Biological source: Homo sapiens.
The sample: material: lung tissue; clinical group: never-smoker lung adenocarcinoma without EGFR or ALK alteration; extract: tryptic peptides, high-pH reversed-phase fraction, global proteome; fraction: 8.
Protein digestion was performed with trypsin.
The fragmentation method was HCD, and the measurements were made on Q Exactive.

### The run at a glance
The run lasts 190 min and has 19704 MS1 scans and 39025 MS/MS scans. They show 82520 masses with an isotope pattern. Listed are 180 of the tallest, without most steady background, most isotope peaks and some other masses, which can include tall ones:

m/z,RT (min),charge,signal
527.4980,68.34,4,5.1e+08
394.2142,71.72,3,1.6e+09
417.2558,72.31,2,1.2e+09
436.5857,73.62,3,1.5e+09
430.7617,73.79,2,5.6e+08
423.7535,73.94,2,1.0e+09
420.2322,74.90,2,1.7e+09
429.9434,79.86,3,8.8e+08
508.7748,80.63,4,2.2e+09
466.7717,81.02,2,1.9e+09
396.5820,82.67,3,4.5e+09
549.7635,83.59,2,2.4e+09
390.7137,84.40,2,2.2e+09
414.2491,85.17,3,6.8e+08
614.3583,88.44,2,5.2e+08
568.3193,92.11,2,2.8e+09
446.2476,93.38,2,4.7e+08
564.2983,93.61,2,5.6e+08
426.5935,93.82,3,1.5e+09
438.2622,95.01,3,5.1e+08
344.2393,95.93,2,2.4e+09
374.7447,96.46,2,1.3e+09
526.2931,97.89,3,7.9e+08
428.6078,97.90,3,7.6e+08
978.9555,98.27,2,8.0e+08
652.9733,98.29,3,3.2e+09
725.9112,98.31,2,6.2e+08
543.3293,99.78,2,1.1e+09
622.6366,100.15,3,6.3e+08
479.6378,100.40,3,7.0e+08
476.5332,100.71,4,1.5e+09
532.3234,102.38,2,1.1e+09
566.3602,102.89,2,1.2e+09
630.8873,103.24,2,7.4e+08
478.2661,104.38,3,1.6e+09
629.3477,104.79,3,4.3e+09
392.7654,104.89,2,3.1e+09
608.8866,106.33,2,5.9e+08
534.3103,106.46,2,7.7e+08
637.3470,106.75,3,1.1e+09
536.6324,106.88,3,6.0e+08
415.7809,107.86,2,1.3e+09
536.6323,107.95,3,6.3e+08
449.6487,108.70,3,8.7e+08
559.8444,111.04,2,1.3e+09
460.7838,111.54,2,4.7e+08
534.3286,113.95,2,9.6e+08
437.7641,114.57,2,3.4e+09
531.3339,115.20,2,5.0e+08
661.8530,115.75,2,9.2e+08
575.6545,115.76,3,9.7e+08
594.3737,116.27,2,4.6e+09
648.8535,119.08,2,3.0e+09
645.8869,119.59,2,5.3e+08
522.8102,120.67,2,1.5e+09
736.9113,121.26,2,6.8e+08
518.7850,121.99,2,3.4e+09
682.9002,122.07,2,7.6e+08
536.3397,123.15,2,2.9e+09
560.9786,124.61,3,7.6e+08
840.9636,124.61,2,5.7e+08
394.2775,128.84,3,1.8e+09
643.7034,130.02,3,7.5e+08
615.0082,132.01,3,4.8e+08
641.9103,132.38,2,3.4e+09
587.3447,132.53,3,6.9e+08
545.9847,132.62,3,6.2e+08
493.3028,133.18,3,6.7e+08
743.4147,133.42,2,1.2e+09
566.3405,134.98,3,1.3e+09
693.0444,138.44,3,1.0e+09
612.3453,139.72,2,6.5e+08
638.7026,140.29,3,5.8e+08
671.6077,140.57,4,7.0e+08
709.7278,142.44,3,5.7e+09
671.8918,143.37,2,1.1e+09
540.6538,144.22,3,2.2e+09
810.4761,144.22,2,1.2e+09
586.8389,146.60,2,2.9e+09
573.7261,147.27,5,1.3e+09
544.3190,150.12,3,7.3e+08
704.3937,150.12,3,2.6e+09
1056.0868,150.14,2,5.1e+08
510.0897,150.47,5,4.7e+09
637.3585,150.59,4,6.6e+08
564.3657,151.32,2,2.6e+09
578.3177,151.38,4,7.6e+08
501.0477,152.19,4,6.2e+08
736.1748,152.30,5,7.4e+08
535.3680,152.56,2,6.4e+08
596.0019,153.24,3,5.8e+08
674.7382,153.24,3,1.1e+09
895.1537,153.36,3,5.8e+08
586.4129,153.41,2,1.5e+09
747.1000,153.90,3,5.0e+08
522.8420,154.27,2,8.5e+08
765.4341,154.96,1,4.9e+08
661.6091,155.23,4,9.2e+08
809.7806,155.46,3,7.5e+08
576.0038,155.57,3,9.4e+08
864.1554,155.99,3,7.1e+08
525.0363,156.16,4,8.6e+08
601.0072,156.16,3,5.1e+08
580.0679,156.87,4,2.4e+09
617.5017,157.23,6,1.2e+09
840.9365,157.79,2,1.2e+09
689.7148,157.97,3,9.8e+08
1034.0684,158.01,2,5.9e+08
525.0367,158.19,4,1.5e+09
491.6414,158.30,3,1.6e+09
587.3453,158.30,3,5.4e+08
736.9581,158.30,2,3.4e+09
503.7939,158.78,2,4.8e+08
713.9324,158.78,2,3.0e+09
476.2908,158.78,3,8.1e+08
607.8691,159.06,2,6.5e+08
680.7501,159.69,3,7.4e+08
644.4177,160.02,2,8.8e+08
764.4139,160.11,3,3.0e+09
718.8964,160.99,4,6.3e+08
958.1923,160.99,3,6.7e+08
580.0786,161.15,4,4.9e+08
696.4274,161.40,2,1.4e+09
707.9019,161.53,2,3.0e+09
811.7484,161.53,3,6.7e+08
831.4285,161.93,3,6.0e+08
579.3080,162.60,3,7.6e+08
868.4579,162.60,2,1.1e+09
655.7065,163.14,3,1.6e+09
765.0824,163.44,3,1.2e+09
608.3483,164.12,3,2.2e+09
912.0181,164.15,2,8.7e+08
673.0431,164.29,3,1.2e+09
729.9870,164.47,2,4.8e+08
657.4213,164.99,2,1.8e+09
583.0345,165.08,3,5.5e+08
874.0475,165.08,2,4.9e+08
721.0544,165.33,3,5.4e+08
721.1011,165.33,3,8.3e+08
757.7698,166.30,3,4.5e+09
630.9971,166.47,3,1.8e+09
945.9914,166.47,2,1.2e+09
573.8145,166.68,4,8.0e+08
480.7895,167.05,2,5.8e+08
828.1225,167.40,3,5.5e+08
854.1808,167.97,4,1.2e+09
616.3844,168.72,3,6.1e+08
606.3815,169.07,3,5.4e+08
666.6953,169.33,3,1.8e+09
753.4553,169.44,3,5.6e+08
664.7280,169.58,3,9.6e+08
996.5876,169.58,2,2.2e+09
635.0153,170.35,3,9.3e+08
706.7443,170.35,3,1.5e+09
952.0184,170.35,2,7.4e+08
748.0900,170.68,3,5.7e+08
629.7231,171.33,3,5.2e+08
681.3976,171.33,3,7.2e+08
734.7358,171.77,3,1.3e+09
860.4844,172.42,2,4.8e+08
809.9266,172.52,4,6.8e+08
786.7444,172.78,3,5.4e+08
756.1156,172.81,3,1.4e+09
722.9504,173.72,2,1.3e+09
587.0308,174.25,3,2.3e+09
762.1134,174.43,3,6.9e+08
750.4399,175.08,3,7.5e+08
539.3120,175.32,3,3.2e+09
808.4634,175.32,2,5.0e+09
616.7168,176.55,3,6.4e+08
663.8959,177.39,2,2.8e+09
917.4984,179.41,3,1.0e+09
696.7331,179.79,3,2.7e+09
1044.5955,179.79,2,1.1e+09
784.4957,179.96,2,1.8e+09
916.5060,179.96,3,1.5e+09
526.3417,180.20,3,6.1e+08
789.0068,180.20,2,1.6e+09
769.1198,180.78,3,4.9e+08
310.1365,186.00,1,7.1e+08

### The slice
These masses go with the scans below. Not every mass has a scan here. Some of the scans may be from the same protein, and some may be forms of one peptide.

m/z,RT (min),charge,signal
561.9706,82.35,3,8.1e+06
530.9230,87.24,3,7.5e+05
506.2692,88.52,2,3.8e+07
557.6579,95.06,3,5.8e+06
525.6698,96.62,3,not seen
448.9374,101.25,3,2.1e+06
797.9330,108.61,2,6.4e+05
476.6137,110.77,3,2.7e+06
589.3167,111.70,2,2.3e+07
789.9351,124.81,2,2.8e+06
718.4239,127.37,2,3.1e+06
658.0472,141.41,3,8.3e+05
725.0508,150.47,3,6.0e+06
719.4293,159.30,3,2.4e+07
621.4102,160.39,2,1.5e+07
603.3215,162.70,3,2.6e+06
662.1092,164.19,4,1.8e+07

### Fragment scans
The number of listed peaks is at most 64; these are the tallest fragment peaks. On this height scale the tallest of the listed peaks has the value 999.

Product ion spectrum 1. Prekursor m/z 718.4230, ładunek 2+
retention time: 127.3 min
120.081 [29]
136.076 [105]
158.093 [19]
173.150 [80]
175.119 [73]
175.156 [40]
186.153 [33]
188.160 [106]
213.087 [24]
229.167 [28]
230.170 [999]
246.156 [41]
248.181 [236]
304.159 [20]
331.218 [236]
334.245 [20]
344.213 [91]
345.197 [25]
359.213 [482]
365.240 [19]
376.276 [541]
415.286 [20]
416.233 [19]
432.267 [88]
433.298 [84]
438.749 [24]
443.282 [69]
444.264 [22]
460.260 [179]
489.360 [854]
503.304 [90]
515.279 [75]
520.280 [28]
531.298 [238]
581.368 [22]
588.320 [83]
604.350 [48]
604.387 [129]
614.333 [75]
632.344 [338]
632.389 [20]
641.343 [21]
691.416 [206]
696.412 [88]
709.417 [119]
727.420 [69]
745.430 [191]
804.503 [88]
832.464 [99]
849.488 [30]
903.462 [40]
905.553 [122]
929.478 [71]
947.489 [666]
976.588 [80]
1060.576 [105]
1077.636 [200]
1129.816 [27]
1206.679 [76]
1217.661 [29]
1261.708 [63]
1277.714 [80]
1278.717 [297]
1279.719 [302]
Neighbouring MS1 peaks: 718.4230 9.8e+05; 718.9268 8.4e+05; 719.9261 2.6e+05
Likeliest peptide: [+229.1629]-ETATLSDIK[+229.1629] [confident, 99%]
From: Alpha-actinin-4 (ACTN4, O43707)
Annotation:
120.081 [29] <unknown>
136.076 [105] <unknown>
158.093 [19] <unknown>
173.150 [80] <unknown>
175.119 [73] <unknown>
175.156 [40] <unknown>
186.153 [33] <unknown>
188.160 [106] <unknown>
213.087 [24] <unknown>
229.167 [28] <unknown>
230.170 [999] <cleaved tag>
246.156 [41] <unknown>
248.181 [236] <unknown>
304.159 [20] <unknown>
331.218 [236] <a1>
334.245 [20] <unknown>
344.213 [91] <unknown>
345.197 [25] <unknown>
359.213 [482] <b1>
365.240 [19] <unknown>
376.276 [541] <y1>
415.286 [20] <unknown>
416.233 [19] <unknown>
432.267 [88] <a2>
433.298 [84] <unknown>
438.749 [24] <unknown>
443.282 [69] <unknown>
444.264 [22] <unknown>
460.260 [179] <b2>
489.360 [854] <y2>
503.304 [90] <a3>
515.279 [75] <unknown>
520.280 [28] <unknown>
531.298 [238] <b3>
581.368 [22] <unknown>
588.320 [83] <unknown>
604.350 [48] <a4>
604.387 [129] <y3>
614.333 [75] <b4-H2O>
632.344 [338] <b4>
632.389 [20] <unknown>
641.343 [21] <unknown>
691.416 [206] <y4>
696.412 [88] <unknown>
709.417 [119] <p-H2O++>
727.420 [69] <b5-H2O>
745.430 [191] <b5>
804.503 [88] <y5>
832.464 [99] <b6>
849.488 [30] <unknown>
903.462 [40] <unknown>
905.553 [122] <y6>
929.478 [71] <b7-H2O>
947.489 [666] <b7>
976.588 [80] <y7>
1060.576 [105] <b8>
1077.636 [200] <y8>
1129.816 [27] <unknown>
1206.679 [76] <unknown>
1217.661 [29] <unknown>
1261.708 [63] <unknown>
1277.714 [80] <unknown>
1278.717 [297] <unknown>
1279.719 [302] <unknown>

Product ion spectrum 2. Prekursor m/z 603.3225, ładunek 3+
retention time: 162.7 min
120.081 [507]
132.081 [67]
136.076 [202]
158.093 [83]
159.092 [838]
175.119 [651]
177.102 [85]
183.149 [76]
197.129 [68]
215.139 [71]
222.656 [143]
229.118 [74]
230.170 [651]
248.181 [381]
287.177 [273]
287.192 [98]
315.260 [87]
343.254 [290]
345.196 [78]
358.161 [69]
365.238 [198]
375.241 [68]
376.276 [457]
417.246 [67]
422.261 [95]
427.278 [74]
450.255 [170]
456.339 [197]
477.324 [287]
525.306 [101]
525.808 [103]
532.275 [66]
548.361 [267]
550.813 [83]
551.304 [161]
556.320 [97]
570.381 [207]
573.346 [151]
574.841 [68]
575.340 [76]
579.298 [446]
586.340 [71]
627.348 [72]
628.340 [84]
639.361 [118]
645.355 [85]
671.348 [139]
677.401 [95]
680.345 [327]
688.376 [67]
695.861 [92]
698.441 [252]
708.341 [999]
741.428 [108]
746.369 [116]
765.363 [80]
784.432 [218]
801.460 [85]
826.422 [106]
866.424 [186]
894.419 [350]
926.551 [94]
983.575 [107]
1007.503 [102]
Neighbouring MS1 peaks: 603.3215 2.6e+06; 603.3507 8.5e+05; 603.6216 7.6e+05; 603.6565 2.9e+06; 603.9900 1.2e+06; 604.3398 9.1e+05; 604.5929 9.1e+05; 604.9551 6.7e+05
Likeliest peptide: [+229.1629]-GYEEWLLN[+0.9840]EIRR [confident, 99%]
From: Alpha-actinin-4 (ACTN4, O43707) (or a close relative)
Annotation:
120.081 [507] <unknown>
132.081 [67] <unknown>
136.076 [202] <Imm-Y>
158.093 [83] <y1-NH3>
159.092 [838] <Imm-W>
175.119 [651] <y1>
177.102 [85] <unknown>
183.149 [76] <unknown>
197.129 [68] <unknown>
215.139 [71] <unknown>
222.656 [143] <y3++>
229.118 [74] <LN[+0.9840] internal>
230.170 [651] <cleaved tag>
248.181 [381] <unknown>
287.177 [273] <y4++>
287.192 [98] <b1>
315.260 [87] <unknown>
343.254 [290] <unknown>
345.196 [78] <unknown>
358.161 [69] <LN[+0.9840]E internal>
365.238 [198] <unknown>
375.241 [68] <unknown>
376.276 [457] <unknown>
417.246 [67] <unknown>
422.261 [95] <a2>
427.278 [74] <y3-NH3>
450.255 [170] <b2>
456.339 [197] <unknown>
477.324 [287] <unknown>
525.306 [101] <unknown>
525.808 [103] <unknown>
532.275 [66] <unknown>
548.361 [267] <unknown>
550.813 [83] <y8++>
551.304 [161] <a3>
556.320 [97] <y4-NH3>
570.381 [207] <unknown>
573.346 [151] <y4>
574.841 [68] <unknown>
575.340 [76] <unknown>
579.298 [446] <b3>
586.340 [71] <unknown>
627.348 [72] <unknown>
628.340 [84] <unknown>
639.361 [118] <unknown>
645.355 [85] <unknown>
671.348 [139] <y5-NH3>
677.401 [95] <unknown>
680.345 [327] <a4>
688.376 [67] <y5>
695.861 [92] <unknown>
698.441 [252] <unknown>
708.341 [999] <b4>
741.428 [108] <unknown>
746.369 [116] <unknown>
765.363 [80] <unknown>
784.432 [218] <y6-NH3>
801.460 [85] <y6>
826.422 [106] <unknown>
866.424 [186] <a5>
894.419 [350] <b5>
926.551 [94] <unknown>
983.575 [107] <unknown>
1007.503 [102] <b6>

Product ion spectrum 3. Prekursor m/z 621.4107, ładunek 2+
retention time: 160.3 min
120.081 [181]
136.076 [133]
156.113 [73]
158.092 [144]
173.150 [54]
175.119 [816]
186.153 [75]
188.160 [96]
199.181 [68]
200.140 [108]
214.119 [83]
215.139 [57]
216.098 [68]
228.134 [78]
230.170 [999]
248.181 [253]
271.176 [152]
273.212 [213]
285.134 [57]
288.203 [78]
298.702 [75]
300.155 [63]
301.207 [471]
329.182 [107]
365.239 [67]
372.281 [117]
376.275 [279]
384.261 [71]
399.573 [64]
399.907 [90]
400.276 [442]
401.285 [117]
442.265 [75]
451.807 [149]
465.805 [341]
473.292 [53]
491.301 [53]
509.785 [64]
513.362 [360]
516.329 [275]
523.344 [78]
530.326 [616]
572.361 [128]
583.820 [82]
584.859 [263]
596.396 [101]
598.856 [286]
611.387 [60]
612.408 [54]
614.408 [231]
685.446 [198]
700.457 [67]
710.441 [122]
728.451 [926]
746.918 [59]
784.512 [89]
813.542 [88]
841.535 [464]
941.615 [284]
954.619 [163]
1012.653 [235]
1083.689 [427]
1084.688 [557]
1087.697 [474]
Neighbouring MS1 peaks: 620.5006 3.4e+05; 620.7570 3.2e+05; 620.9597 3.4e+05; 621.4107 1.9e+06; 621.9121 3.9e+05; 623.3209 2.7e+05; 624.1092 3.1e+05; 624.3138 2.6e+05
Likeliest peptide: [+229.1629]-AVITNILLR [confident, 99%]
From: Actin filament-associated protein 1 (AFAP1, Q8N556)
Annotation:
120.081 [181] <unknown>
136.076 [133] <unknown>
156.113 [73] <unknown>
158.092 [144] <y1-NH3>
173.150 [54] <unknown>
175.119 [816] <y1>
186.153 [75] <unknown>
188.160 [96] <unknown>
199.181 [68] <unknown>
200.140 [108] <NI-CO internal>
214.119 [83] <unknown>
215.139 [57] <IT internal>
216.098 [68] <TN internal>
228.134 [78] <NI internal>
230.170 [999] <cleaved tag>
248.181 [253] <unknown>
271.176 [152] <y2-NH3>
273.212 [213] <a1>
285.134 [57] <unknown>
288.203 [78] <y2>
298.702 [75] <unknown>
300.155 [63] <unknown>
301.207 [471] <b1>
329.182 [107] <ITN internal>
365.239 [67] <y6++>
372.281 [117] <a2>
376.275 [279] <unknown>
384.261 [71] <y3-NH3>
399.573 [64] <unknown>
399.907 [90] <unknown>
400.276 [442] <b2>
401.285 [117] <y3>
442.265 [75] <ITNI internal>
451.807 [149] <unknown>
465.805 [341] <unknown>
473.292 [53] <unknown>
491.301 [53] <unknown>
509.785 [64] <unknown>
513.362 [360] <b3>
516.329 [275] <unknown>
523.344 [78] <unknown>
530.326 [616] <unknown>
572.361 [128] <unknown>
583.820 [82] <unknown>
584.859 [263] <unknown>
596.396 [101] <b4-H2O>
598.856 [286] <unknown>
611.387 [60] <y5-NH3>
612.408 [54] <p-H2O++>
614.408 [231] <b4>
685.446 [198] <unknown>
700.457 [67] <a5>
710.441 [122] <b5-H2O>
728.451 [926] <b5>
746.918 [59] <unknown>
784.512 [89] <unknown>
813.542 [88] <a6>
841.535 [464] <b6>
941.615 [284] <y8>
954.619 [163] <b7>
1012.653 [235] <unknown>
1083.689 [427] <unknown>
1084.688 [557] <unknown>
1087.697 [474] <unknown>

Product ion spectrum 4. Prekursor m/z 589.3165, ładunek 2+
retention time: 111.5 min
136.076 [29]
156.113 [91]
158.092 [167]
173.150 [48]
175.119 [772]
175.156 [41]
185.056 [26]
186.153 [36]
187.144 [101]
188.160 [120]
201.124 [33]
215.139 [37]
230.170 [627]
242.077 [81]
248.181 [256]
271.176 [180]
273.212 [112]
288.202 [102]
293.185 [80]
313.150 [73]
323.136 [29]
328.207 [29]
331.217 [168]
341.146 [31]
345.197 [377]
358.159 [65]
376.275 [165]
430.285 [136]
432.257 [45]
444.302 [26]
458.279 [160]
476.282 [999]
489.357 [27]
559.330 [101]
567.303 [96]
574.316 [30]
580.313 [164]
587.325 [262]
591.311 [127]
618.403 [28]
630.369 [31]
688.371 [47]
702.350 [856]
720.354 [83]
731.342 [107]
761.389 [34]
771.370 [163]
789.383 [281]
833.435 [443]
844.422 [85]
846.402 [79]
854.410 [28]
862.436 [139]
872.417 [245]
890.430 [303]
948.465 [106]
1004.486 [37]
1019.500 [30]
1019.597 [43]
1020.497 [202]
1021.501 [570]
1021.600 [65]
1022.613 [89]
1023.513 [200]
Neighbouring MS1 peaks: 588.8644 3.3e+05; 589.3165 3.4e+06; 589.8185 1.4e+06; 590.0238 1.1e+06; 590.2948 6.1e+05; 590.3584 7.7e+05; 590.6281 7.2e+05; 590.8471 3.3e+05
Likeliest peptide: [+229.1629]-DLEDSTLR [confident, 99%]
From: Isoform 4 of Inhibitor of nuclear factor kappa-B kinase-interacting protein (IKBIP, Q70UQ0-4)
Annotation:
136.076 [29] <unknown>
156.113 [91] <unknown>
158.092 [167] <y1-NH3>
173.150 [48] <unknown>
175.119 [772] <y1>
175.156 [41] <unknown>
185.056 [26] <unknown>
186.153 [36] <unknown>
187.144 [101] <TL-CO internal>
188.160 [120] <unknown>
201.124 [33] <unknown>
215.139 [37] <TL internal>
230.170 [627] <cleaved tag>
242.077 [81] <unknown>
248.181 [256] <unknown>
271.176 [180] <y2-NH3>
273.212 [112] <unknown>
288.202 [102] <y2>
293.185 [80] <unknown>
313.150 [73] <unknown>
323.136 [29] <unknown>
328.207 [29] <unknown>
331.217 [168] <unknown>
341.146 [31] <unknown>
345.197 [377] <b1>
358.159 [65] <LED internal>
376.275 [165] <unknown>
430.285 [136] <a2>
432.257 [45] <unknown>
444.302 [26] <unknown>
458.279 [160] <b2>
476.282 [999] <y4>
489.357 [27] <unknown>
559.330 [101] <a3>
567.303 [96] <unknown>
574.316 [30] <unknown>
580.313 [164] <p-H2O++>
587.325 [262] <b3>
591.311 [127] <y5>
618.403 [28] <unknown>
630.369 [31] <unknown>
688.371 [47] <unknown>
702.350 [856] <b4>
720.354 [83] <y6>
731.342 [107] <unknown>
761.389 [34] <a5>
771.370 [163] <b5-H2O>
789.383 [281] <b5>
833.435 [443] <y7>
844.422 [85] <unknown>
846.402 [79] <unknown>
854.410 [28] <unknown>
862.436 [139] <a6>
872.417 [245] <b6-H2O>
890.430 [303] <b6>
948.465 [106] <unknown>
1004.486 [37] <unknown>
1019.500 [30] <unknown>
1019.597 [43] <unknown>
1020.497 [202] <unknown>
1021.501 [570] <unknown>
1021.600 [65] <unknown>
1022.613 [89] <unknown>
1023.513 [200] <unknown>

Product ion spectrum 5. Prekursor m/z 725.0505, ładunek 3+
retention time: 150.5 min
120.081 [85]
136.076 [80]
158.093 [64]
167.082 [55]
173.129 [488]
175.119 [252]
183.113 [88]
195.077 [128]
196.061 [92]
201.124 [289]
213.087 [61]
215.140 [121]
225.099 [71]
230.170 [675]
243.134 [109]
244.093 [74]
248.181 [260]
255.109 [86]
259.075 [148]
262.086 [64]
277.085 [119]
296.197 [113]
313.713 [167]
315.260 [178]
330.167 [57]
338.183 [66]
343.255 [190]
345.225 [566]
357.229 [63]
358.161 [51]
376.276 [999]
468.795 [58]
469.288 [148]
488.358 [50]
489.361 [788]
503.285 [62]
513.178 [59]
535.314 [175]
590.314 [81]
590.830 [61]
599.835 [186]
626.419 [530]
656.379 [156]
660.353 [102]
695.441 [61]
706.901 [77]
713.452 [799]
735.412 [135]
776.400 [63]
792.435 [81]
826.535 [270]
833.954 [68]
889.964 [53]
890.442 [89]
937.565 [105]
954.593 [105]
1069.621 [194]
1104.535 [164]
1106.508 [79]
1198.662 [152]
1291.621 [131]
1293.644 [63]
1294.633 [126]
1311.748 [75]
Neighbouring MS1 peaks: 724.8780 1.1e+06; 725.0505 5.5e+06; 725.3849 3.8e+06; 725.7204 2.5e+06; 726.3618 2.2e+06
Likeliest peptide: ISIEM[+15.9949]NGTLEDQLSHLK[+229.1629] [confident, 99%]
From: Alpha-actinin-4 (ACTN4, O43707)
Annotation:
120.081 [85] <unknown>
136.076 [80] <unknown>
158.093 [64] <unknown>
167.082 [55] <unknown>
173.129 [488] <a2>
175.119 [252] <unknown>
183.113 [88] <b2-H2O>
195.077 [128] <unknown>
196.061 [92] <unknown>
201.124 [289] <b2>
213.087 [61] <unknown>
215.140 [121] <TL internal>
225.099 [71] <SH internal>
230.170 [675] <cleaved tag>
243.134 [109] <IE internal>
244.093 [74] <DQ internal>
248.181 [260] <unknown>
255.109 [86] <unknown>
259.075 [148] <EM[+15.9949]-H2O internal>
262.086 [64] <M[+15.9949]N internal>
277.085 [119] <EM[+15.9949] internal>
296.197 [113] <b3-H2O>
313.713 [167] <y3++>
315.260 [178] <unknown>
330.167 [57] <SIE internal>
338.183 [66] <LSH internal>
343.255 [190] <unknown>
345.225 [566] <unknown>
357.229 [63] <y4++>
358.161 [51] <LED internal>
376.276 [999] <y1>
468.795 [58] <y6-H2O++>
469.288 [148] <y6-NH3++>
488.358 [50] <unknown>
489.361 [788] <y2>
503.285 [62] <unknown>
513.178 [59] <unknown>
535.314 [175] <y7++>
590.314 [81] <unknown>
590.830 [61] <y8-H2O++>
599.835 [186] <y8++>
626.419 [530] <y3>
656.379 [156] <y9++>
660.353 [102] <unknown>
695.441 [61] <y4-H2O>
706.901 [77] <y10++>
713.452 [799] <y4>
735.412 [135] <y11++>
776.400 [63] <unknown>
792.435 [81] <y12++>
826.535 [270] <y5>
833.954 [68] <unknown>
889.964 [53] <unknown>
890.442 [89] <b16-H2O++>
937.565 [105] <y6-NH3>
954.593 [105] <y6>
1069.621 [194] <y7>
1104.535 [164] <b10>
1106.508 [79] <unknown>
1198.662 [152] <y8>
1291.621 [131] <unknown>
1293.644 [63] <unknown>
1294.633 [126] <unknown>
1311.748 [75] <y9>

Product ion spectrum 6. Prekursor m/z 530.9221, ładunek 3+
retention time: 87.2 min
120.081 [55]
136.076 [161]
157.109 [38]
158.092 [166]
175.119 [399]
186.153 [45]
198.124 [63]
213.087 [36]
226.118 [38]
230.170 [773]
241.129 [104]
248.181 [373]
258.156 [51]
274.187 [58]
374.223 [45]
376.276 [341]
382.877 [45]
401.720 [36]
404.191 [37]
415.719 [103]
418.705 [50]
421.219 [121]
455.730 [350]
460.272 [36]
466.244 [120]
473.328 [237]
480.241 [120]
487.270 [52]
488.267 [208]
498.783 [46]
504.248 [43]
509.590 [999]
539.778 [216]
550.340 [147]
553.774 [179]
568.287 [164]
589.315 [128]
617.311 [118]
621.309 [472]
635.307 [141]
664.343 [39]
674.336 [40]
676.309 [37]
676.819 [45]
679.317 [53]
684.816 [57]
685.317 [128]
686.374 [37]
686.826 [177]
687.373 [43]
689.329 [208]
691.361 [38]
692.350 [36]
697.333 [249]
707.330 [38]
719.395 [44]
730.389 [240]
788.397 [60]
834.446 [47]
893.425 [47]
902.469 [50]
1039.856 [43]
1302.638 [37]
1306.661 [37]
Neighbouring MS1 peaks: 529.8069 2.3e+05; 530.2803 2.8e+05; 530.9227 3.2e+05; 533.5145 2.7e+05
Likeliest peptide: [+229.1629]-SGNEGREFYM[+15.9949]R [confident, 99%]
From: Fibulin-5 (FBLN5, Q9UBX5)
Annotation:
120.081 [55] <Imm-F>
136.076 [161] <Imm-Y>
157.109 [38] <y1-H2O>
158.092 [166] <y1-NH3>
175.119 [399] <y1>
186.153 [45] <unknown>
198.124 [63] <unknown>
213.087 [36] <unknown>
226.118 [38] <unknown>
230.170 [773] <cleaved tag>
241.129 [104] <unknown>
248.181 [373] <unknown>
258.156 [51] <y2-CH4SO>
274.187 [58] <unknown>
374.223 [45] <b2>
376.276 [341] <unknown>
382.877 [45] <unknown>
401.720 [36] <unknown>
404.191 [37] <unknown>
415.719 [103] <b6++>
418.705 [50] <unknown>
421.219 [121] <y3-CH4SO>
455.730 [350] <unknown>
460.272 [36] <a3>
466.244 [120] <unknown>
473.328 [237] <unknown>
480.241 [120] <b7++>
487.270 [52] <unknown>
488.267 [208] <b3>
498.783 [46] <unknown>
504.248 [43] <unknown>
509.590 [999] <p-CH4SO+++>
539.778 [216] <unknown>
550.340 [147] <unknown>
553.774 [179] <b8++>
568.287 [164] <y4-CH4SO>
589.315 [128] <a4>
617.311 [118] <b4>
621.309 [472] <unknown>
635.307 [141] <b9++>
664.343 [39] <unknown>
674.336 [40] <b5>
676.309 [37] <unknown>
676.819 [45] <unknown>
679.317 [53] <unknown>
684.816 [57] <unknown>
685.317 [128] <unknown>
686.374 [37] <unknown>
686.826 [177] <unknown>
687.373 [43] <unknown>
689.329 [208] <unknown>
691.361 [38] <unknown>
692.350 [36] <unknown>
697.333 [249] <y5-CH4SO>
707.330 [38] <unknown>
719.395 [44] <unknown>
730.389 [240] <unknown>
788.397 [60] <unknown>
834.446 [47] <unknown>
893.425 [47] <unknown>
902.469 [50] <unknown>
1039.856 [43] <unknown>
1302.638 [37] <unknown>
1306.661 [37] <unknown>

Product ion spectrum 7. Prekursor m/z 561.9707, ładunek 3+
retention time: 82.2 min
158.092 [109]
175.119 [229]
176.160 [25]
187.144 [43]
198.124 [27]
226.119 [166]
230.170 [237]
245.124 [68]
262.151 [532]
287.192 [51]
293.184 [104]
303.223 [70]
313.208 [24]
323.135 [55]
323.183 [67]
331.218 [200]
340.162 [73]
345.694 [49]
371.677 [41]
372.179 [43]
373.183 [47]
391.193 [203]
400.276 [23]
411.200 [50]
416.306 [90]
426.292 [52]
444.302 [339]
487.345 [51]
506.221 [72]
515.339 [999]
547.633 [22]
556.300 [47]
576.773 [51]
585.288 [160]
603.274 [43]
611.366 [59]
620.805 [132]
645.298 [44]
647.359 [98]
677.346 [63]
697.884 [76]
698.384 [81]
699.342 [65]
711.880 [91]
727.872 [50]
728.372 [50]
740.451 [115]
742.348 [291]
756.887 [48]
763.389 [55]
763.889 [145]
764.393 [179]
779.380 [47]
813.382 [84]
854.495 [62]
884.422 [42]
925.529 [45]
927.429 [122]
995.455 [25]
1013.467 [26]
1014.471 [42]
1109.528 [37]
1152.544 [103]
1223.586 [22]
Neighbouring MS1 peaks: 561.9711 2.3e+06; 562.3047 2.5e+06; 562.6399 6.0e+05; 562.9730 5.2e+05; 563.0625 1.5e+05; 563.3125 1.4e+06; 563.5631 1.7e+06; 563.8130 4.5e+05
Likeliest peptide: [+229.1629]-TIAPQNAPRDESR [confident, 99%]
From: Bcl-2-associated transcription factor 1 (BCLAF1, Q9NYF8)
Annotation:
158.092 [109] <y1-NH3>
175.119 [229] <y1>
176.160 [25] <unknown>
187.144 [43] <unknown>
198.124 [27] <PQ-CO internal>
226.119 [166] <PQ internal>
230.170 [237] <cleaved tag>
245.124 [68] <y2-NH3>
262.151 [532] <y2>
287.192 [51] <unknown>
293.184 [104] <unknown>
303.223 [70] <a1>
313.208 [24] <unknown>
323.135 [55] <unknown>
323.183 [67] <unknown>
331.218 [200] <b1>
340.162 [73] <PQN internal>
345.694 [49] <unknown>
371.677 [41] <y6-NH3++>
372.179 [43] <unknown>
373.183 [47] <y3-H2O>
391.193 [203] <y3>
400.276 [23] <unknown>
411.200 [50] <APQN internal>
416.306 [90] <a2>
426.292 [52] <b2-H2O>
444.302 [339] <b2>
487.345 [51] <a3>
506.221 [72] <y4>
515.339 [999] <b3>
547.633 [22] <unknown>
556.300 [47] <p-NH3+++>
576.773 [51] <y10-NH3++>
585.288 [160] <y10++>
603.274 [43] <unknown>
611.366 [59] <unknown>
620.805 [132] <y11++>
645.298 [44] <y5-NH3>
647.359 [98] <b10++>
677.346 [63] <y12++>
697.884 [76] <unknown>
698.384 [81] <unknown>
699.342 [65] <unknown>
711.880 [91] <b11++>
727.872 [50] <unknown>
728.372 [50] <unknown>
740.451 [115] <b5>
742.348 [291] <y6-NH3>
756.887 [48] <unknown>
763.389 [55] <unknown>
763.889 [145] <unknown>
764.393 [179] <unknown>
779.380 [47] <unknown>
813.382 [84] <y7-NH3>
854.495 [62] <b6>
884.422 [42] <unknown>
925.529 [45] <b7>
927.429 [122] <y8-NH3>
995.455 [25] <unknown>
1013.467 [26] <unknown>
1014.471 [42] <unknown>
1109.528 [37] <unknown>
1152.544 [103] <y10-NH3>
1223.586 [22] <y11-NH3>

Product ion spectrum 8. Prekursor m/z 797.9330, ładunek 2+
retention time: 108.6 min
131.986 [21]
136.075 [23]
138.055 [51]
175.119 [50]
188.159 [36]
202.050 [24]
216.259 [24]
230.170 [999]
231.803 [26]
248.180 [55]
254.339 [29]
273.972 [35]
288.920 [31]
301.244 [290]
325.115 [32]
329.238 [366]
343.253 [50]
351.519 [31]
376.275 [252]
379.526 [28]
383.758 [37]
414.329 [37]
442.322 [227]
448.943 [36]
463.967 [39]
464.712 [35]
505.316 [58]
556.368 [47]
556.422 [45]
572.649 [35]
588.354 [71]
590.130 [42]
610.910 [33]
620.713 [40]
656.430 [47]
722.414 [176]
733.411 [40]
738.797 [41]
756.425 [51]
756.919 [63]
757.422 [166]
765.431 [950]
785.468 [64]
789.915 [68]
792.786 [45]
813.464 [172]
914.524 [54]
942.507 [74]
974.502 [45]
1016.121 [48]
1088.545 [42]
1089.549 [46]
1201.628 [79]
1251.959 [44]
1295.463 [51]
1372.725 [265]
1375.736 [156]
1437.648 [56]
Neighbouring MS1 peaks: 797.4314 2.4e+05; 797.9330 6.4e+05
Likeliest peptide: [+229.1629]-VLNQEEM[+15.9949]EK[+229.1629] at M+1 [confident, 99%]
From: Caspase recruitment domain-containing protein 16 (CARD16, Q5EG05)
Annotation:
131.986 [21] <unknown>
136.075 [23] <unknown>
138.055 [51] <unknown>
175.119 [50] <unknown>
188.159 [36] <unknown>
202.050 [24] <unknown>
216.259 [24] <unknown>
230.170 [999] <cleaved tag>
231.803 [26] <unknown>
248.180 [55] <unknown>
254.339 [29] <unknown>
273.972 [35] <unknown>
288.920 [31] <unknown>
301.244 [290] <a1>
325.115 [32] <unknown>
329.238 [366] <b1>
343.253 [50] <unknown>
351.519 [31] <unknown>
376.275 [252] <y1>
379.526 [28] <unknown>
383.758 [37] <unknown>
414.329 [37] <a2>
442.322 [227] <b2>
448.943 [36] <unknown>
463.967 [39] <unknown>
464.712 [35] <unknown>
505.316 [58] <y2>
556.368 [47] <b3>
556.422 [45] <unknown>
572.649 [35] <unknown>
588.354 [71] <y3-CH4SO>
590.130 [42] <unknown>
610.910 [33] <unknown>
620.713 [40] <unknown>
656.430 [47] <unknown>
722.414 [176] <unknown>
733.411 [40] <unknown>
738.797 [41] <unknown>
756.425 [51] <unknown>
756.919 [63] <unknown>
757.422 [166] <unknown>
765.431 [950] <p-CH4SO++>
785.468 [64] <a5>
789.915 [68] <unknown>
792.786 [45] <unknown>
813.464 [172] <b5>
914.524 [54] <unknown>
942.507 [74] <b6>
974.502 [45] <y6-CH4SO>
1016.121 [48] <unknown>
1088.545 [42] <y7-CH4SO>
1089.549 [46] <b7>
1201.628 [79] <y8-CH4SO>
1251.959 [44] <unknown>
1295.463 [51] <unknown>
1372.725 [265] <unknown>
1375.736 [156] <unknown>
1437.648 [56] <unknown>

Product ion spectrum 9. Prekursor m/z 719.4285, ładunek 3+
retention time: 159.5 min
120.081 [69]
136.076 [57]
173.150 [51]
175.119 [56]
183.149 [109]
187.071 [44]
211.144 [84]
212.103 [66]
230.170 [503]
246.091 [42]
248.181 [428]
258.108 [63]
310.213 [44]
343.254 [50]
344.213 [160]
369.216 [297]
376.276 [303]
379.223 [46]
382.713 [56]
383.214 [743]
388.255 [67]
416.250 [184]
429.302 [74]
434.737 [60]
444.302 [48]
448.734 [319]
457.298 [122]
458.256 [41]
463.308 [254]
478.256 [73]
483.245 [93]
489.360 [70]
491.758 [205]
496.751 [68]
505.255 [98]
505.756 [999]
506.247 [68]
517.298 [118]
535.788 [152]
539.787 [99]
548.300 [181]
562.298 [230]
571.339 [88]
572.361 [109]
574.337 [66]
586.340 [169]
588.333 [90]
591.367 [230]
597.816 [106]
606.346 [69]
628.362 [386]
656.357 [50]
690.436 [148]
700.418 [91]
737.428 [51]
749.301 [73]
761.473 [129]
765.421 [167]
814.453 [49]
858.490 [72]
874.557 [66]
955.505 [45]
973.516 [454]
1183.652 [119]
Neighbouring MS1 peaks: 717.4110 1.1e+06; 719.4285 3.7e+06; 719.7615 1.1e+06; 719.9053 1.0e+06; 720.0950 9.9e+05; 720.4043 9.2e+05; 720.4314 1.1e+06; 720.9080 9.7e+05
Likeliest peptide: [+229.1629]-ITQQGTDPLVLAVQSK[+229.1629] [confident, 99%]
From: Actin filament-associated protein 1 (AFAP1, Q8N556)
Annotation:
120.081 [69] <unknown>
136.076 [57] <unknown>
173.150 [51] <unknown>
175.119 [56] <unknown>
183.149 [109] <unknown>
187.071 [44] <unknown>
211.144 [84] <unknown>
212.103 [66] <unknown>
230.170 [503] <cleaved tag>
246.091 [42] <unknown>
248.181 [428] <unknown>
258.108 [63] <unknown>
310.213 [44] <PLV internal>
343.254 [50] <b1>
344.213 [160] <unknown>
369.216 [297] <unknown>
376.276 [303] <y1>
379.223 [46] <unknown>
382.713 [56] <unknown>
383.214 [743] <unknown>
388.255 [67] <unknown>
416.250 [184] <unknown>
429.302 [74] <unknown>
434.737 [60] <unknown>
444.302 [48] <b2>
448.734 [319] <unknown>
457.298 [122] <unknown>
458.256 [41] <unknown>
463.308 [254] <y2>
478.256 [73] <unknown>
483.245 [93] <unknown>
489.360 [70] <unknown>
491.758 [205] <unknown>
496.751 [68] <unknown>
505.255 [98] <unknown>
505.756 [999] <unknown>
506.247 [68] <unknown>
517.298 [118] <unknown>
535.788 [152] <unknown>
539.787 [99] <unknown>
548.300 [181] <unknown>
562.298 [230] <unknown>
571.339 [88] <unknown>
572.361 [109] <b3>
574.337 [66] <y3-NH3>
586.340 [169] <unknown>
588.333 [90] <unknown>
591.367 [230] <y3>
597.816 [106] <unknown>
606.346 [69] <unknown>
628.362 [386] <unknown>
656.357 [50] <unknown>
690.436 [148] <y4>
700.418 [91] <b4>
737.428 [51] <unknown>
749.301 [73] <unknown>
761.473 [129] <y5>
765.421 [167] <unknown>
814.453 [49] <unknown>
858.490 [72] <b6>
874.557 [66] <y6>
955.505 [45] <b7-H2O>
973.516 [454] <b7>
1183.652 [119] <b9>

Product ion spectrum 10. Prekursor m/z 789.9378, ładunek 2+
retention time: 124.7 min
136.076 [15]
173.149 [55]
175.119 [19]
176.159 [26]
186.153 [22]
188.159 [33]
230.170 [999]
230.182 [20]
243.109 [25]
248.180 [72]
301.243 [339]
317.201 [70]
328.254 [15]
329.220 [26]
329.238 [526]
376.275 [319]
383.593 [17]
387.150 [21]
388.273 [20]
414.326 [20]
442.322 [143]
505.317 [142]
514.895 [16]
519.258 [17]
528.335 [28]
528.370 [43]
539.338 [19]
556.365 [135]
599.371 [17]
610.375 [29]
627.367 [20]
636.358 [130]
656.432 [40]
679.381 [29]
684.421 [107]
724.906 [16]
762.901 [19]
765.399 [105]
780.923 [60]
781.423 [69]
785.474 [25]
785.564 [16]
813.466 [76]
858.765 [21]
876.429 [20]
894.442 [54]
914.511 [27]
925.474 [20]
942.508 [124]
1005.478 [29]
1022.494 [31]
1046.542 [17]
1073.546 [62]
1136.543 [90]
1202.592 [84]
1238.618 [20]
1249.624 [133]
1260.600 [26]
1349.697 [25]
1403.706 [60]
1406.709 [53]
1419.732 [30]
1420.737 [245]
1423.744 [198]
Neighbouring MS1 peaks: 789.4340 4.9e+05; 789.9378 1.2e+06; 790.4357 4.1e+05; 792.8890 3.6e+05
Likeliest peptide: [+229.1629]-VLNQEEMEK[+229.1629] at M+1 [confident, 99%]
From: Caspase recruitment domain-containing protein 16 (CARD16, Q5EG05)
Annotation:
136.076 [15] <unknown>
173.149 [55] <unknown>
175.119 [19] <unknown>
176.159 [26] <unknown>
186.153 [22] <unknown>
188.159 [33] <unknown>
230.170 [999] <cleaved tag>
230.182 [20] <unknown>
243.109 [25] <NQ internal>
248.180 [72] <unknown>
301.243 [339] <a1>
317.201 [70] <unknown>
328.254 [15] <unknown>
329.220 [26] <unknown>
329.238 [526] <b1>
376.275 [319] <y1>
383.593 [17] <unknown>
387.150 [21] <QEE internal>
388.273 [20] <unknown>
414.326 [20] <a2>
442.322 [143] <b2>
505.317 [142] <y2>
514.895 [16] <unknown>
519.258 [17] <unknown>
528.335 [28] <unknown>
528.370 [43] <a3>
539.338 [19] <b3-NH3>
556.365 [135] <b3>
599.371 [17] <unknown>
610.375 [29] <unknown>
627.367 [20] <unknown>
636.358 [130] <y3>
656.432 [40] <a4>
679.381 [29] <unknown>
684.421 [107] <b4>
724.906 [16] <unknown>
762.901 [19] <unknown>
765.399 [105] <y4>
780.923 [60] <p-NH3++>
781.423 [69] <p-NH3++ isotope>
785.474 [25] <a5>
785.564 [16] <unknown>
813.466 [76] <b5>
858.765 [21] <unknown>
876.429 [20] <y5-H2O>
894.442 [54] <y5>
914.511 [27] <a6>
925.474 [20] <b6-NH3>
942.508 [124] <b6>
1005.478 [29] <y6-NH3>
1022.494 [31] <y6>
1046.542 [17] <unknown>
1073.546 [62] <b7>
1136.543 [90] <y7>
1202.592 [84] <b8>
1238.618 [20] <unknown>
1249.624 [133] <y8>
1260.600 [26] <unknown>
1349.697 [25] <unknown>
1403.706 [60] <unknown>
1406.709 [53] <unknown>
1419.732 [30] <unknown>
1420.737 [245] <unknown>
1423.744 [198] <unknown>

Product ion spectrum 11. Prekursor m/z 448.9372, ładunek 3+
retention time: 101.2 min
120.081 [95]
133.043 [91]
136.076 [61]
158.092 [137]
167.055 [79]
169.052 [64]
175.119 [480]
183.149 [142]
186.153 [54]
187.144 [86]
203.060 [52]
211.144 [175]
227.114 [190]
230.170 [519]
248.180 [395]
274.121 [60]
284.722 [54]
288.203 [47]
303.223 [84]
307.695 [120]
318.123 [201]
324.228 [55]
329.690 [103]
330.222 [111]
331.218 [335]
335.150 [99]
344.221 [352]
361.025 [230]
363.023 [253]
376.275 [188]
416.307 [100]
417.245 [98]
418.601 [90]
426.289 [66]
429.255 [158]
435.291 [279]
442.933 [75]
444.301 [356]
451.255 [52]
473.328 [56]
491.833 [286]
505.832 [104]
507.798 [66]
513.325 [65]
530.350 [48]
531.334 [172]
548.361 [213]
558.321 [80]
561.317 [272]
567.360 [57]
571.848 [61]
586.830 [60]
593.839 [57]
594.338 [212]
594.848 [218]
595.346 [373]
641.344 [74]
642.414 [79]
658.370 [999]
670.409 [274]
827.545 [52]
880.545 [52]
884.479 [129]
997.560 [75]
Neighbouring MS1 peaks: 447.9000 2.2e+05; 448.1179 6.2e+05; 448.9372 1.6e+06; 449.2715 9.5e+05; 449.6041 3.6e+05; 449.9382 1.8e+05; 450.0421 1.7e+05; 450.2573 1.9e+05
Likeliest peptide: [+229.1629]-TISRPLIC[+57.0215]R [confident, 99%]
From: Fibulin-5 (FBLN5, Q9UBX5)
Annotation:
120.081 [95] <unknown>
133.043 [91] <Imm-C(cam)>
136.076 [61] <unknown>
158.092 [137] <y1-NH3>
167.055 [79] <unknown>
169.052 [64] <unknown>
175.119 [480] <y1>
183.149 [142] <PL-CO internal>
186.153 [54] <unknown>
187.144 [86] <unknown>
203.060 [52] <unknown>
211.144 [175] <PL internal>
227.114 [190] <unknown>
230.170 [519] <cleaved tag>
248.180 [395] <unknown>
274.121 [60] <IC[+57.0215] internal>
284.722 [54] <unknown>
288.203 [47] <unknown>
303.223 [84] <a1>
307.695 [120] <unknown>
318.123 [201] <y2-NH3>
324.228 [55] <PLI internal>
329.690 [103] <y5++>
330.222 [111] <unknown>
331.218 [335] <b1>
335.150 [99] <y2>
344.221 [352] <b4++>
361.025 [230] <unknown>
363.023 [253] <unknown>
376.275 [188] <unknown>
416.307 [100] <a2>
417.245 [98] <unknown>
418.601 [90] <unknown>
426.289 [66] <b2-H2O>
429.255 [158] <unknown>
435.291 [279] <unknown>
442.933 [75] <p-H2O+++>
444.301 [356] <b2>
451.255 [52] <y7++>
473.328 [56] <unknown>
491.833 [286] <unknown>
505.832 [104] <b7++>
507.798 [66] <y8++>
513.325 [65] <b3-H2O>
530.350 [48] <unknown>
531.334 [172] <b3>
548.361 [213] <unknown>
558.321 [80] <unknown>
561.317 [272] <y4>
567.360 [57] <unknown>
571.848 [61] <unknown>
586.830 [60] <unknown>
593.839 [57] <unknown>
594.338 [212] <unknown>
594.848 [218] <unknown>
595.346 [373] <unknown>
641.344 [74] <y5-NH3>
642.414 [79] <unknown>
658.370 [999] <y5>
670.409 [274] <b4-NH3>
827.545 [52] <unknown>
880.545 [52] <b6-NH3>
884.479 [129] <y7-NH3>
997.560 [75] <y8-NH3>

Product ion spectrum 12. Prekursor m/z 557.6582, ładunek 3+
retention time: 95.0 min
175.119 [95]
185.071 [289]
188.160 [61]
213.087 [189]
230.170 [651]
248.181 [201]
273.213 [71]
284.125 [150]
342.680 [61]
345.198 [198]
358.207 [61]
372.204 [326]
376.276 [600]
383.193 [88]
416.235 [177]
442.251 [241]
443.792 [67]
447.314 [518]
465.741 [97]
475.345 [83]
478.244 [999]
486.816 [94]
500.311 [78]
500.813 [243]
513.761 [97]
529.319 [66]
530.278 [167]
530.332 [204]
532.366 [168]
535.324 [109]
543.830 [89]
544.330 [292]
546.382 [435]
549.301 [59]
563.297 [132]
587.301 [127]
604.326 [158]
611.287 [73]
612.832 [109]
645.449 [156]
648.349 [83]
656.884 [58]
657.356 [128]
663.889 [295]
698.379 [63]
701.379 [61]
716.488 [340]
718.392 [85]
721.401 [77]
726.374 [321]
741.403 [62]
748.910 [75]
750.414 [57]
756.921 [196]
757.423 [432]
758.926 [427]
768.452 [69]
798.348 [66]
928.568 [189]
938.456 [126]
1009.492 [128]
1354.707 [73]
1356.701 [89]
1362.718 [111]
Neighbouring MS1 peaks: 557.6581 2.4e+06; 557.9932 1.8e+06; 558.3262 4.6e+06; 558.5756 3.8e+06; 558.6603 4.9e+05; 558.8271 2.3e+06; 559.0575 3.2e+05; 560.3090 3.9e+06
Likeliest peptide: [+229.1629]-DANGRPDAVVAK[+229.1629] [confident, 99%]
From: Ubiquitin carboxyl-terminal hydrolase 4 (USP4, Q13107)
Annotation:
175.119 [95] <unknown>
185.071 [289] <unknown>
188.160 [61] <unknown>
213.087 [189] <PD internal>
230.170 [651] <cleaved tag>
248.181 [201] <unknown>
273.213 [71] <unknown>
284.125 [150] <PDA internal>
342.680 [61] <unknown>
345.198 [198] <b1>
358.207 [61] <unknown>
372.204 [326] <b5++>
376.276 [600] <y1>
383.193 [88] <PDAV internal>
416.235 [177] <b2>
442.251 [241] <unknown>
443.792 [67] <unknown>
447.314 [518] <y2>
465.741 [97] <unknown>
475.345 [83] <unknown>
478.244 [999] <b7++>
486.816 [94] <unknown>
500.311 [78] <unknown>
500.813 [243] <unknown>
513.761 [97] <b8++>
529.319 [66] <unknown>
530.278 [167] <b3>
530.332 [204] <unknown>
532.366 [168] <unknown>
535.324 [109] <unknown>
543.830 [89] <unknown>
544.330 [292] <unknown>
546.382 [435] <y3>
549.301 [59] <unknown>
563.297 [132] <b9++>
587.301 [127] <b4>
604.326 [158] <unknown>
611.287 [73] <unknown>
612.832 [109] <b10++>
645.449 [156] <y4>
648.349 [83] <b11++>
656.884 [58] <unknown>
657.356 [128] <unknown>
663.889 [295] <y11++>
698.379 [63] <unknown>
701.379 [61] <unknown>
716.488 [340] <y5>
718.392 [85] <unknown>
721.401 [77] <unknown>
726.374 [321] <b5-NH3>
741.403 [62] <unknown>
748.910 [75] <unknown>
750.414 [57] <unknown>
756.921 [196] <unknown>
757.423 [432] <unknown>
758.926 [427] <unknown>
768.452 [69] <unknown>
798.348 [66] <unknown>
928.568 [189] <y7>
938.456 [126] <b7-NH3>
1009.492 [128] <b8-NH3>
1354.707 [73] <unknown>
1356.701 [89] <unknown>
1362.718 [111] <unknown>

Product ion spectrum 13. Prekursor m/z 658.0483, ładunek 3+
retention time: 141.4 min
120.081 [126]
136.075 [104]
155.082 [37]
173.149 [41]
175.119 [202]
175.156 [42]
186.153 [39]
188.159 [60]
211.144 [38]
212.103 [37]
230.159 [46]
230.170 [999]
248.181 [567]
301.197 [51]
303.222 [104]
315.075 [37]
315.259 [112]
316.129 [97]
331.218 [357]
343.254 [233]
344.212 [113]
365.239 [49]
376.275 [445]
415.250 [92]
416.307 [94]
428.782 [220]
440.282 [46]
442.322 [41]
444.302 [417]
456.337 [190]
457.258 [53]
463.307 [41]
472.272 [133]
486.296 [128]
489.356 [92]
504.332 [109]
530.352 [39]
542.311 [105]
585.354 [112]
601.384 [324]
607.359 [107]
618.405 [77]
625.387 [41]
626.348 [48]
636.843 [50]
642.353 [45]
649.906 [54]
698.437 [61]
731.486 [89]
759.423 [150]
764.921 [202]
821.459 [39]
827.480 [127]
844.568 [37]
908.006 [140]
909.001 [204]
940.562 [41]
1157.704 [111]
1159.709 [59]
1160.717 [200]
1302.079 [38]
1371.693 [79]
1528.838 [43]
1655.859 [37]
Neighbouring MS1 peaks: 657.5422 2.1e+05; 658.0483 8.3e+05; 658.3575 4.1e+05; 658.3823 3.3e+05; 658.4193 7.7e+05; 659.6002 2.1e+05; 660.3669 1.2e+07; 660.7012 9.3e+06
Likeliest peptide: [+229.1629]-TIPW[+31.9898]LEDRVPQK[+229.1629] [fairly confident, 90%]
From: Alpha-actinin-4 (ACTN4, O43707)
Annotation:
120.081 [126] <unknown>
136.075 [104] <unknown>
155.082 [37] <unknown>
173.149 [41] <unknown>
175.119 [202] <unknown>
175.156 [42] <unknown>
186.153 [39] <unknown>
188.159 [60] <unknown>
211.144 [38] <unknown>
212.103 [37] <unknown>
230.159 [46] <unknown>
230.170 [999] <cleaved tag>
248.181 [567] <unknown>
301.197 [51] <y3++>
303.222 [104] <a1>
315.075 [37] <unknown>
315.259 [112] <unknown>
316.129 [97] <unknown>
331.218 [357] <b1>
343.254 [233] <unknown>
344.212 [113] <unknown>
365.239 [49] <unknown>
376.275 [445] <y1>
415.250 [92] <unknown>
416.307 [94] <a2>
428.782 [220] <y5++>
440.282 [46] <unknown>
442.322 [41] <unknown>
444.302 [417] <b2>
456.337 [190] <unknown>
457.258 [53] <unknown>
463.307 [41] <unknown>
472.272 [133] <unknown>
486.296 [128] <y6++>
489.356 [92] <unknown>
504.332 [109] <y2>
530.352 [39] <unknown>
542.311 [105] <unknown>
585.354 [112] <unknown>
601.384 [324] <y3>
607.359 [107] <y8++>
618.405 [77] <unknown>
625.387 [41] <unknown>
626.348 [48] <unknown>
636.843 [50] <b8++>
642.353 [45] <unknown>
649.906 [54] <unknown>
698.437 [61] <unknown>
731.486 [89] <unknown>
759.423 [150] <b4>
764.921 [202] <y10++>
821.459 [39] <y11++>
827.480 [127] <unknown>
844.568 [37] <unknown>
908.006 [140] <unknown>
909.001 [204] <unknown>
940.562 [41] <unknown>
1157.704 [111] <unknown>
1159.709 [59] <unknown>
1160.717 [200] <unknown>
1302.079 [38] <unknown>
1371.693 [79] <unknown>
1528.838 [43] <y10>
1655.859 [37] <unknown>

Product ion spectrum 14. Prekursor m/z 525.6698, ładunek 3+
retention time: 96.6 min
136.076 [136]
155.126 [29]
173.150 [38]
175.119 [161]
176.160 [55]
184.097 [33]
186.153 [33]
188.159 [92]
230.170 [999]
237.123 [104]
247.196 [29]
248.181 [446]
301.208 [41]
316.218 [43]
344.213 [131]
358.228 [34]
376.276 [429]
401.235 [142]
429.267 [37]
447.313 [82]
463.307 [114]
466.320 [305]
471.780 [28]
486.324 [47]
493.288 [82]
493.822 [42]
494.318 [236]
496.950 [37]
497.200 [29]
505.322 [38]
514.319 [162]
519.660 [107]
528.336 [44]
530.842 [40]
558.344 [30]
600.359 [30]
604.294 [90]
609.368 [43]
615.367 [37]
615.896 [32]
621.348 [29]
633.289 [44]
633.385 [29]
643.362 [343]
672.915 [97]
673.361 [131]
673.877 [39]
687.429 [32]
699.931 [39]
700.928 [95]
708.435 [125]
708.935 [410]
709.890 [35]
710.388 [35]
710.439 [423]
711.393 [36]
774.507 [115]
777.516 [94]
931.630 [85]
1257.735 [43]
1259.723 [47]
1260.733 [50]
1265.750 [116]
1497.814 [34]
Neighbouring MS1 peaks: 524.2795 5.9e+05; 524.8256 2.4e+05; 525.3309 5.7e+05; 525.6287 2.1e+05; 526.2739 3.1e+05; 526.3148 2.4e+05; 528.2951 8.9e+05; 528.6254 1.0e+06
Likeliest peptide: [+229.1629]-NGLEPTK[+229.1629]K[+229.1629] at M+1 [confident, 98%]
From: Phosphatidylinositol 3-kinase catalytic subunit type 3 (PIK3C3, Q8NEB9)
Annotation:
136.076 [136] <unknown>
155.126 [29] <unknown>
173.150 [38] <unknown>
175.119 [161] <unknown>
176.160 [55] <unknown>
184.097 [33] <unknown>
186.153 [33] <unknown>
188.159 [92] <unknown>
230.170 [999] <cleaved tag>
237.123 [104] <unknown>
247.196 [29] <unknown>
248.181 [446] <unknown>
301.208 [41] <unknown>
316.218 [43] <a1>
344.213 [131] <b1>
358.228 [34] <unknown>
376.276 [429] <y1>
401.235 [142] <b2>
429.267 [37] <unknown>
447.313 [82] <unknown>
463.307 [114] <unknown>
466.320 [305] <y4++>
471.780 [28] <unknown>
486.324 [47] <a3>
493.288 [82] <unknown>
493.822 [42] <unknown>
494.318 [236] <unknown>
496.950 [37] <unknown>
497.200 [29] <unknown>
505.322 [38] <unknown>
514.319 [162] <b3>
519.660 [107] <p-NH3+++>
528.336 [44] <unknown>
530.842 [40] <y5++>
558.344 [30] <unknown>
600.359 [30] <unknown>
604.294 [90] <unknown>
609.368 [43] <unknown>
615.367 [37] <a4>
615.896 [32] <y7++>
621.348 [29] <unknown>
633.289 [44] <unknown>
633.385 [29] <unknown>
643.362 [343] <b4>
672.915 [97] <unknown>
673.361 [131] <unknown>
673.877 [39] <unknown>
687.429 [32] <unknown>
699.931 [39] <unknown>
700.928 [95] <unknown>
708.435 [125] <unknown>
708.935 [410] <unknown>
709.890 [35] <unknown>
710.388 [35] <unknown>
710.439 [423] <unknown>
711.393 [36] <unknown>
774.507 [115] <unknown>
777.516 [94] <unknown>
931.630 [85] <y4>
1257.735 [43] <unknown>
1259.723 [47] <unknown>
1260.733 [50] <unknown>
1265.750 [116] <unknown>
1497.814 [34] <unknown>

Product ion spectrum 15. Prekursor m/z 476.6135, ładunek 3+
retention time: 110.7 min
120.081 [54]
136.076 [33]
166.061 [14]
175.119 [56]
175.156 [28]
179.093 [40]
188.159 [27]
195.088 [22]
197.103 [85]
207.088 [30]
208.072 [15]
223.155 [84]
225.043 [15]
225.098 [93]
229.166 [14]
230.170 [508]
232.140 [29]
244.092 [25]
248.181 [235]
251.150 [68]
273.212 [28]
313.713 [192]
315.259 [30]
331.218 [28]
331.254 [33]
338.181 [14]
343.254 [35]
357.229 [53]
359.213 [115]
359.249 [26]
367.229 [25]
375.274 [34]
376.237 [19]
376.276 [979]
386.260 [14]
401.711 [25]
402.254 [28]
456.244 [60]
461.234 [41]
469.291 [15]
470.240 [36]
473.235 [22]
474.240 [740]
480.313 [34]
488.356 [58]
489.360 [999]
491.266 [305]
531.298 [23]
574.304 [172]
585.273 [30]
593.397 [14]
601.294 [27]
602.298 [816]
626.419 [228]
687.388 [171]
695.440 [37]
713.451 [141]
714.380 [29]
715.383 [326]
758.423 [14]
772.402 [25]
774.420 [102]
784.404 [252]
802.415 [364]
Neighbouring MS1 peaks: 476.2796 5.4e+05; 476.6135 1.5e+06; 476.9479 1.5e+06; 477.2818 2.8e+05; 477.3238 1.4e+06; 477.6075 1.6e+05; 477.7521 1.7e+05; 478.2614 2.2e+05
Relative to scan 5, this peptide measures about 745.31 Da lighter. The peaks in common include scan 5's y1, y2, y3, y3++, y4 and y4++.
Likeliest peptide: [+229.1629]-EDQLSHLK[+229.1629] [confident, 99%]
From: Alpha-actinin-4 (ACTN4, O43707)
Annotation:
120.081 [54] <unknown>
136.076 [33] <unknown>
166.061 [14] <unknown>
175.119 [56] <unknown>
175.156 [28] <unknown>
179.093 [40] <unknown>
188.159 [27] <unknown>
195.088 [22] <unknown>
197.103 [85] <SH-CO internal>
207.088 [30] <SH-H2O internal>
208.072 [15] <unknown>
223.155 [84] <HL-CO internal>
225.043 [15] <unknown>
225.098 [93] <SH internal>
229.166 [14] <unknown>
230.170 [508] <cleaved tag>
232.140 [29] <unknown>
244.092 [25] <DQ internal>
248.181 [235] <unknown>
251.150 [68] <HL internal>
273.212 [28] <unknown>
313.713 [192] <y3++>
315.259 [30] <unknown>
331.218 [28] <a1>
331.254 [33] <unknown>
338.181 [14] <LSH internal>
343.254 [35] <unknown>
357.229 [53] <y4++>
359.213 [115] <b1>
359.249 [26] <y1-NH3>
367.229 [25] <unknown>
375.274 [34] <unknown>
376.237 [19] <unknown>
376.276 [979] <y1>
386.260 [14] <unknown>
401.711 [25] <unknown>
402.254 [28] <unknown>
456.244 [60] <unknown>
461.234 [41] <b6-H2O++>
469.291 [15] <y6-NH3++>
470.240 [36] <b6++>
473.235 [22] <unknown>
474.240 [740] <b2>
480.313 [34] <unknown>
488.356 [58] <unknown>
489.360 [999] <y2>
491.266 [305] <unknown>
531.298 [23] <unknown>
574.304 [172] <a3>
585.273 [30] <b3-NH3>
593.397 [14] <unknown>
601.294 [27] <unknown>
602.298 [816] <b3>
626.419 [228] <y3>
687.388 [171] <a4>
695.440 [37] <y4-H2O>
713.451 [141] <y4>
714.380 [29] <unknown>
715.383 [326] <b4>
758.423 [14] <unknown>
772.402 [25] <unknown>
774.420 [102] <a5>
784.404 [252] <b5-H2O>
802.415 [364] <b5>

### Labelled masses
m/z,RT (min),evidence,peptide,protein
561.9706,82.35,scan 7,[+229.1629]-TIAPQNAPRDESR,BCLAF1
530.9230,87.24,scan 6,[+229.1629]-SGNEGREFYM[+15.9949]R,FBLN5
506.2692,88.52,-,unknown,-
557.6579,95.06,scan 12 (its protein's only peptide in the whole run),[+229.1629]-DANGRPDAVVAK[+229.1629],USP4 (rests on one peptide)
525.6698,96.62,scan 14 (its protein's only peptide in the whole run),[+229.1629]-NGLEPTK[+229.1629]K[+229.1629] at M+1,PIK3C3 (rests on one peptide)
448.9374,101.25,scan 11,[+229.1629]-TISRPLIC[+57.0215]R,FBLN5
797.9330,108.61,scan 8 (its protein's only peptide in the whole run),[+229.1629]-VLNQEEM[+15.9949]EK[+229.1629] at M+1,CARD16 (rests on one peptide)
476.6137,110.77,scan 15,[+229.1629]-EDQLSHLK[+229.1629],ACTN4
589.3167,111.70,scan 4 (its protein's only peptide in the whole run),[+229.1629]-DLEDSTLR,IKBIP (rests on one peptide)
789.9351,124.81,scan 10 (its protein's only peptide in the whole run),[+229.1629]-VLNQEEMEK[+229.1629] at M+1,CARD16 (rests on one peptide)
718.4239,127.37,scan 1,[+229.1629]-ETATLSDIK[+229.1629],ACTN4
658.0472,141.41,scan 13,[+229.1629]-TIPW[+31.9898]LEDRVPQK[+229.1629],ACTN4
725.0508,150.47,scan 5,ISIEM[+15.9949]NGTLEDQLSHLK[+229.1629],ACTN4
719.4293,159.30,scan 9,[+229.1629]-ITQQGTDPLVLAVQSK[+229.1629],AFAP1
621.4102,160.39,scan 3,[+229.1629]-AVITNILLR,AFAP1
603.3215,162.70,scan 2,[+229.1629]-GYEEWLLN[+0.9840]EIRR,ACTN4 (or a close relative)
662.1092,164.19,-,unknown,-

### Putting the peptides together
- Scans 1, 2, 5, 13 and 15: 5 peptides of Alpha-actinin-4 (ACTN4, O43707). These scans cover residues 312-323, 396-407, 442-450 and 675-691 of its 911 residues. 1 of the peptides could also come from a close relative.
- Scans 3 and 9: 2 peptides of Actin filament-associated protein 1 (AFAP1, Q8N556). These scans cover residues 29-37 and 219-234 of its 730 residues.
- Scans 6 and 11: 2 peptides of Fibulin-5 (FBLN5, Q9UBX5). These scans cover residues 106-114 and 385-395 of its 448 residues.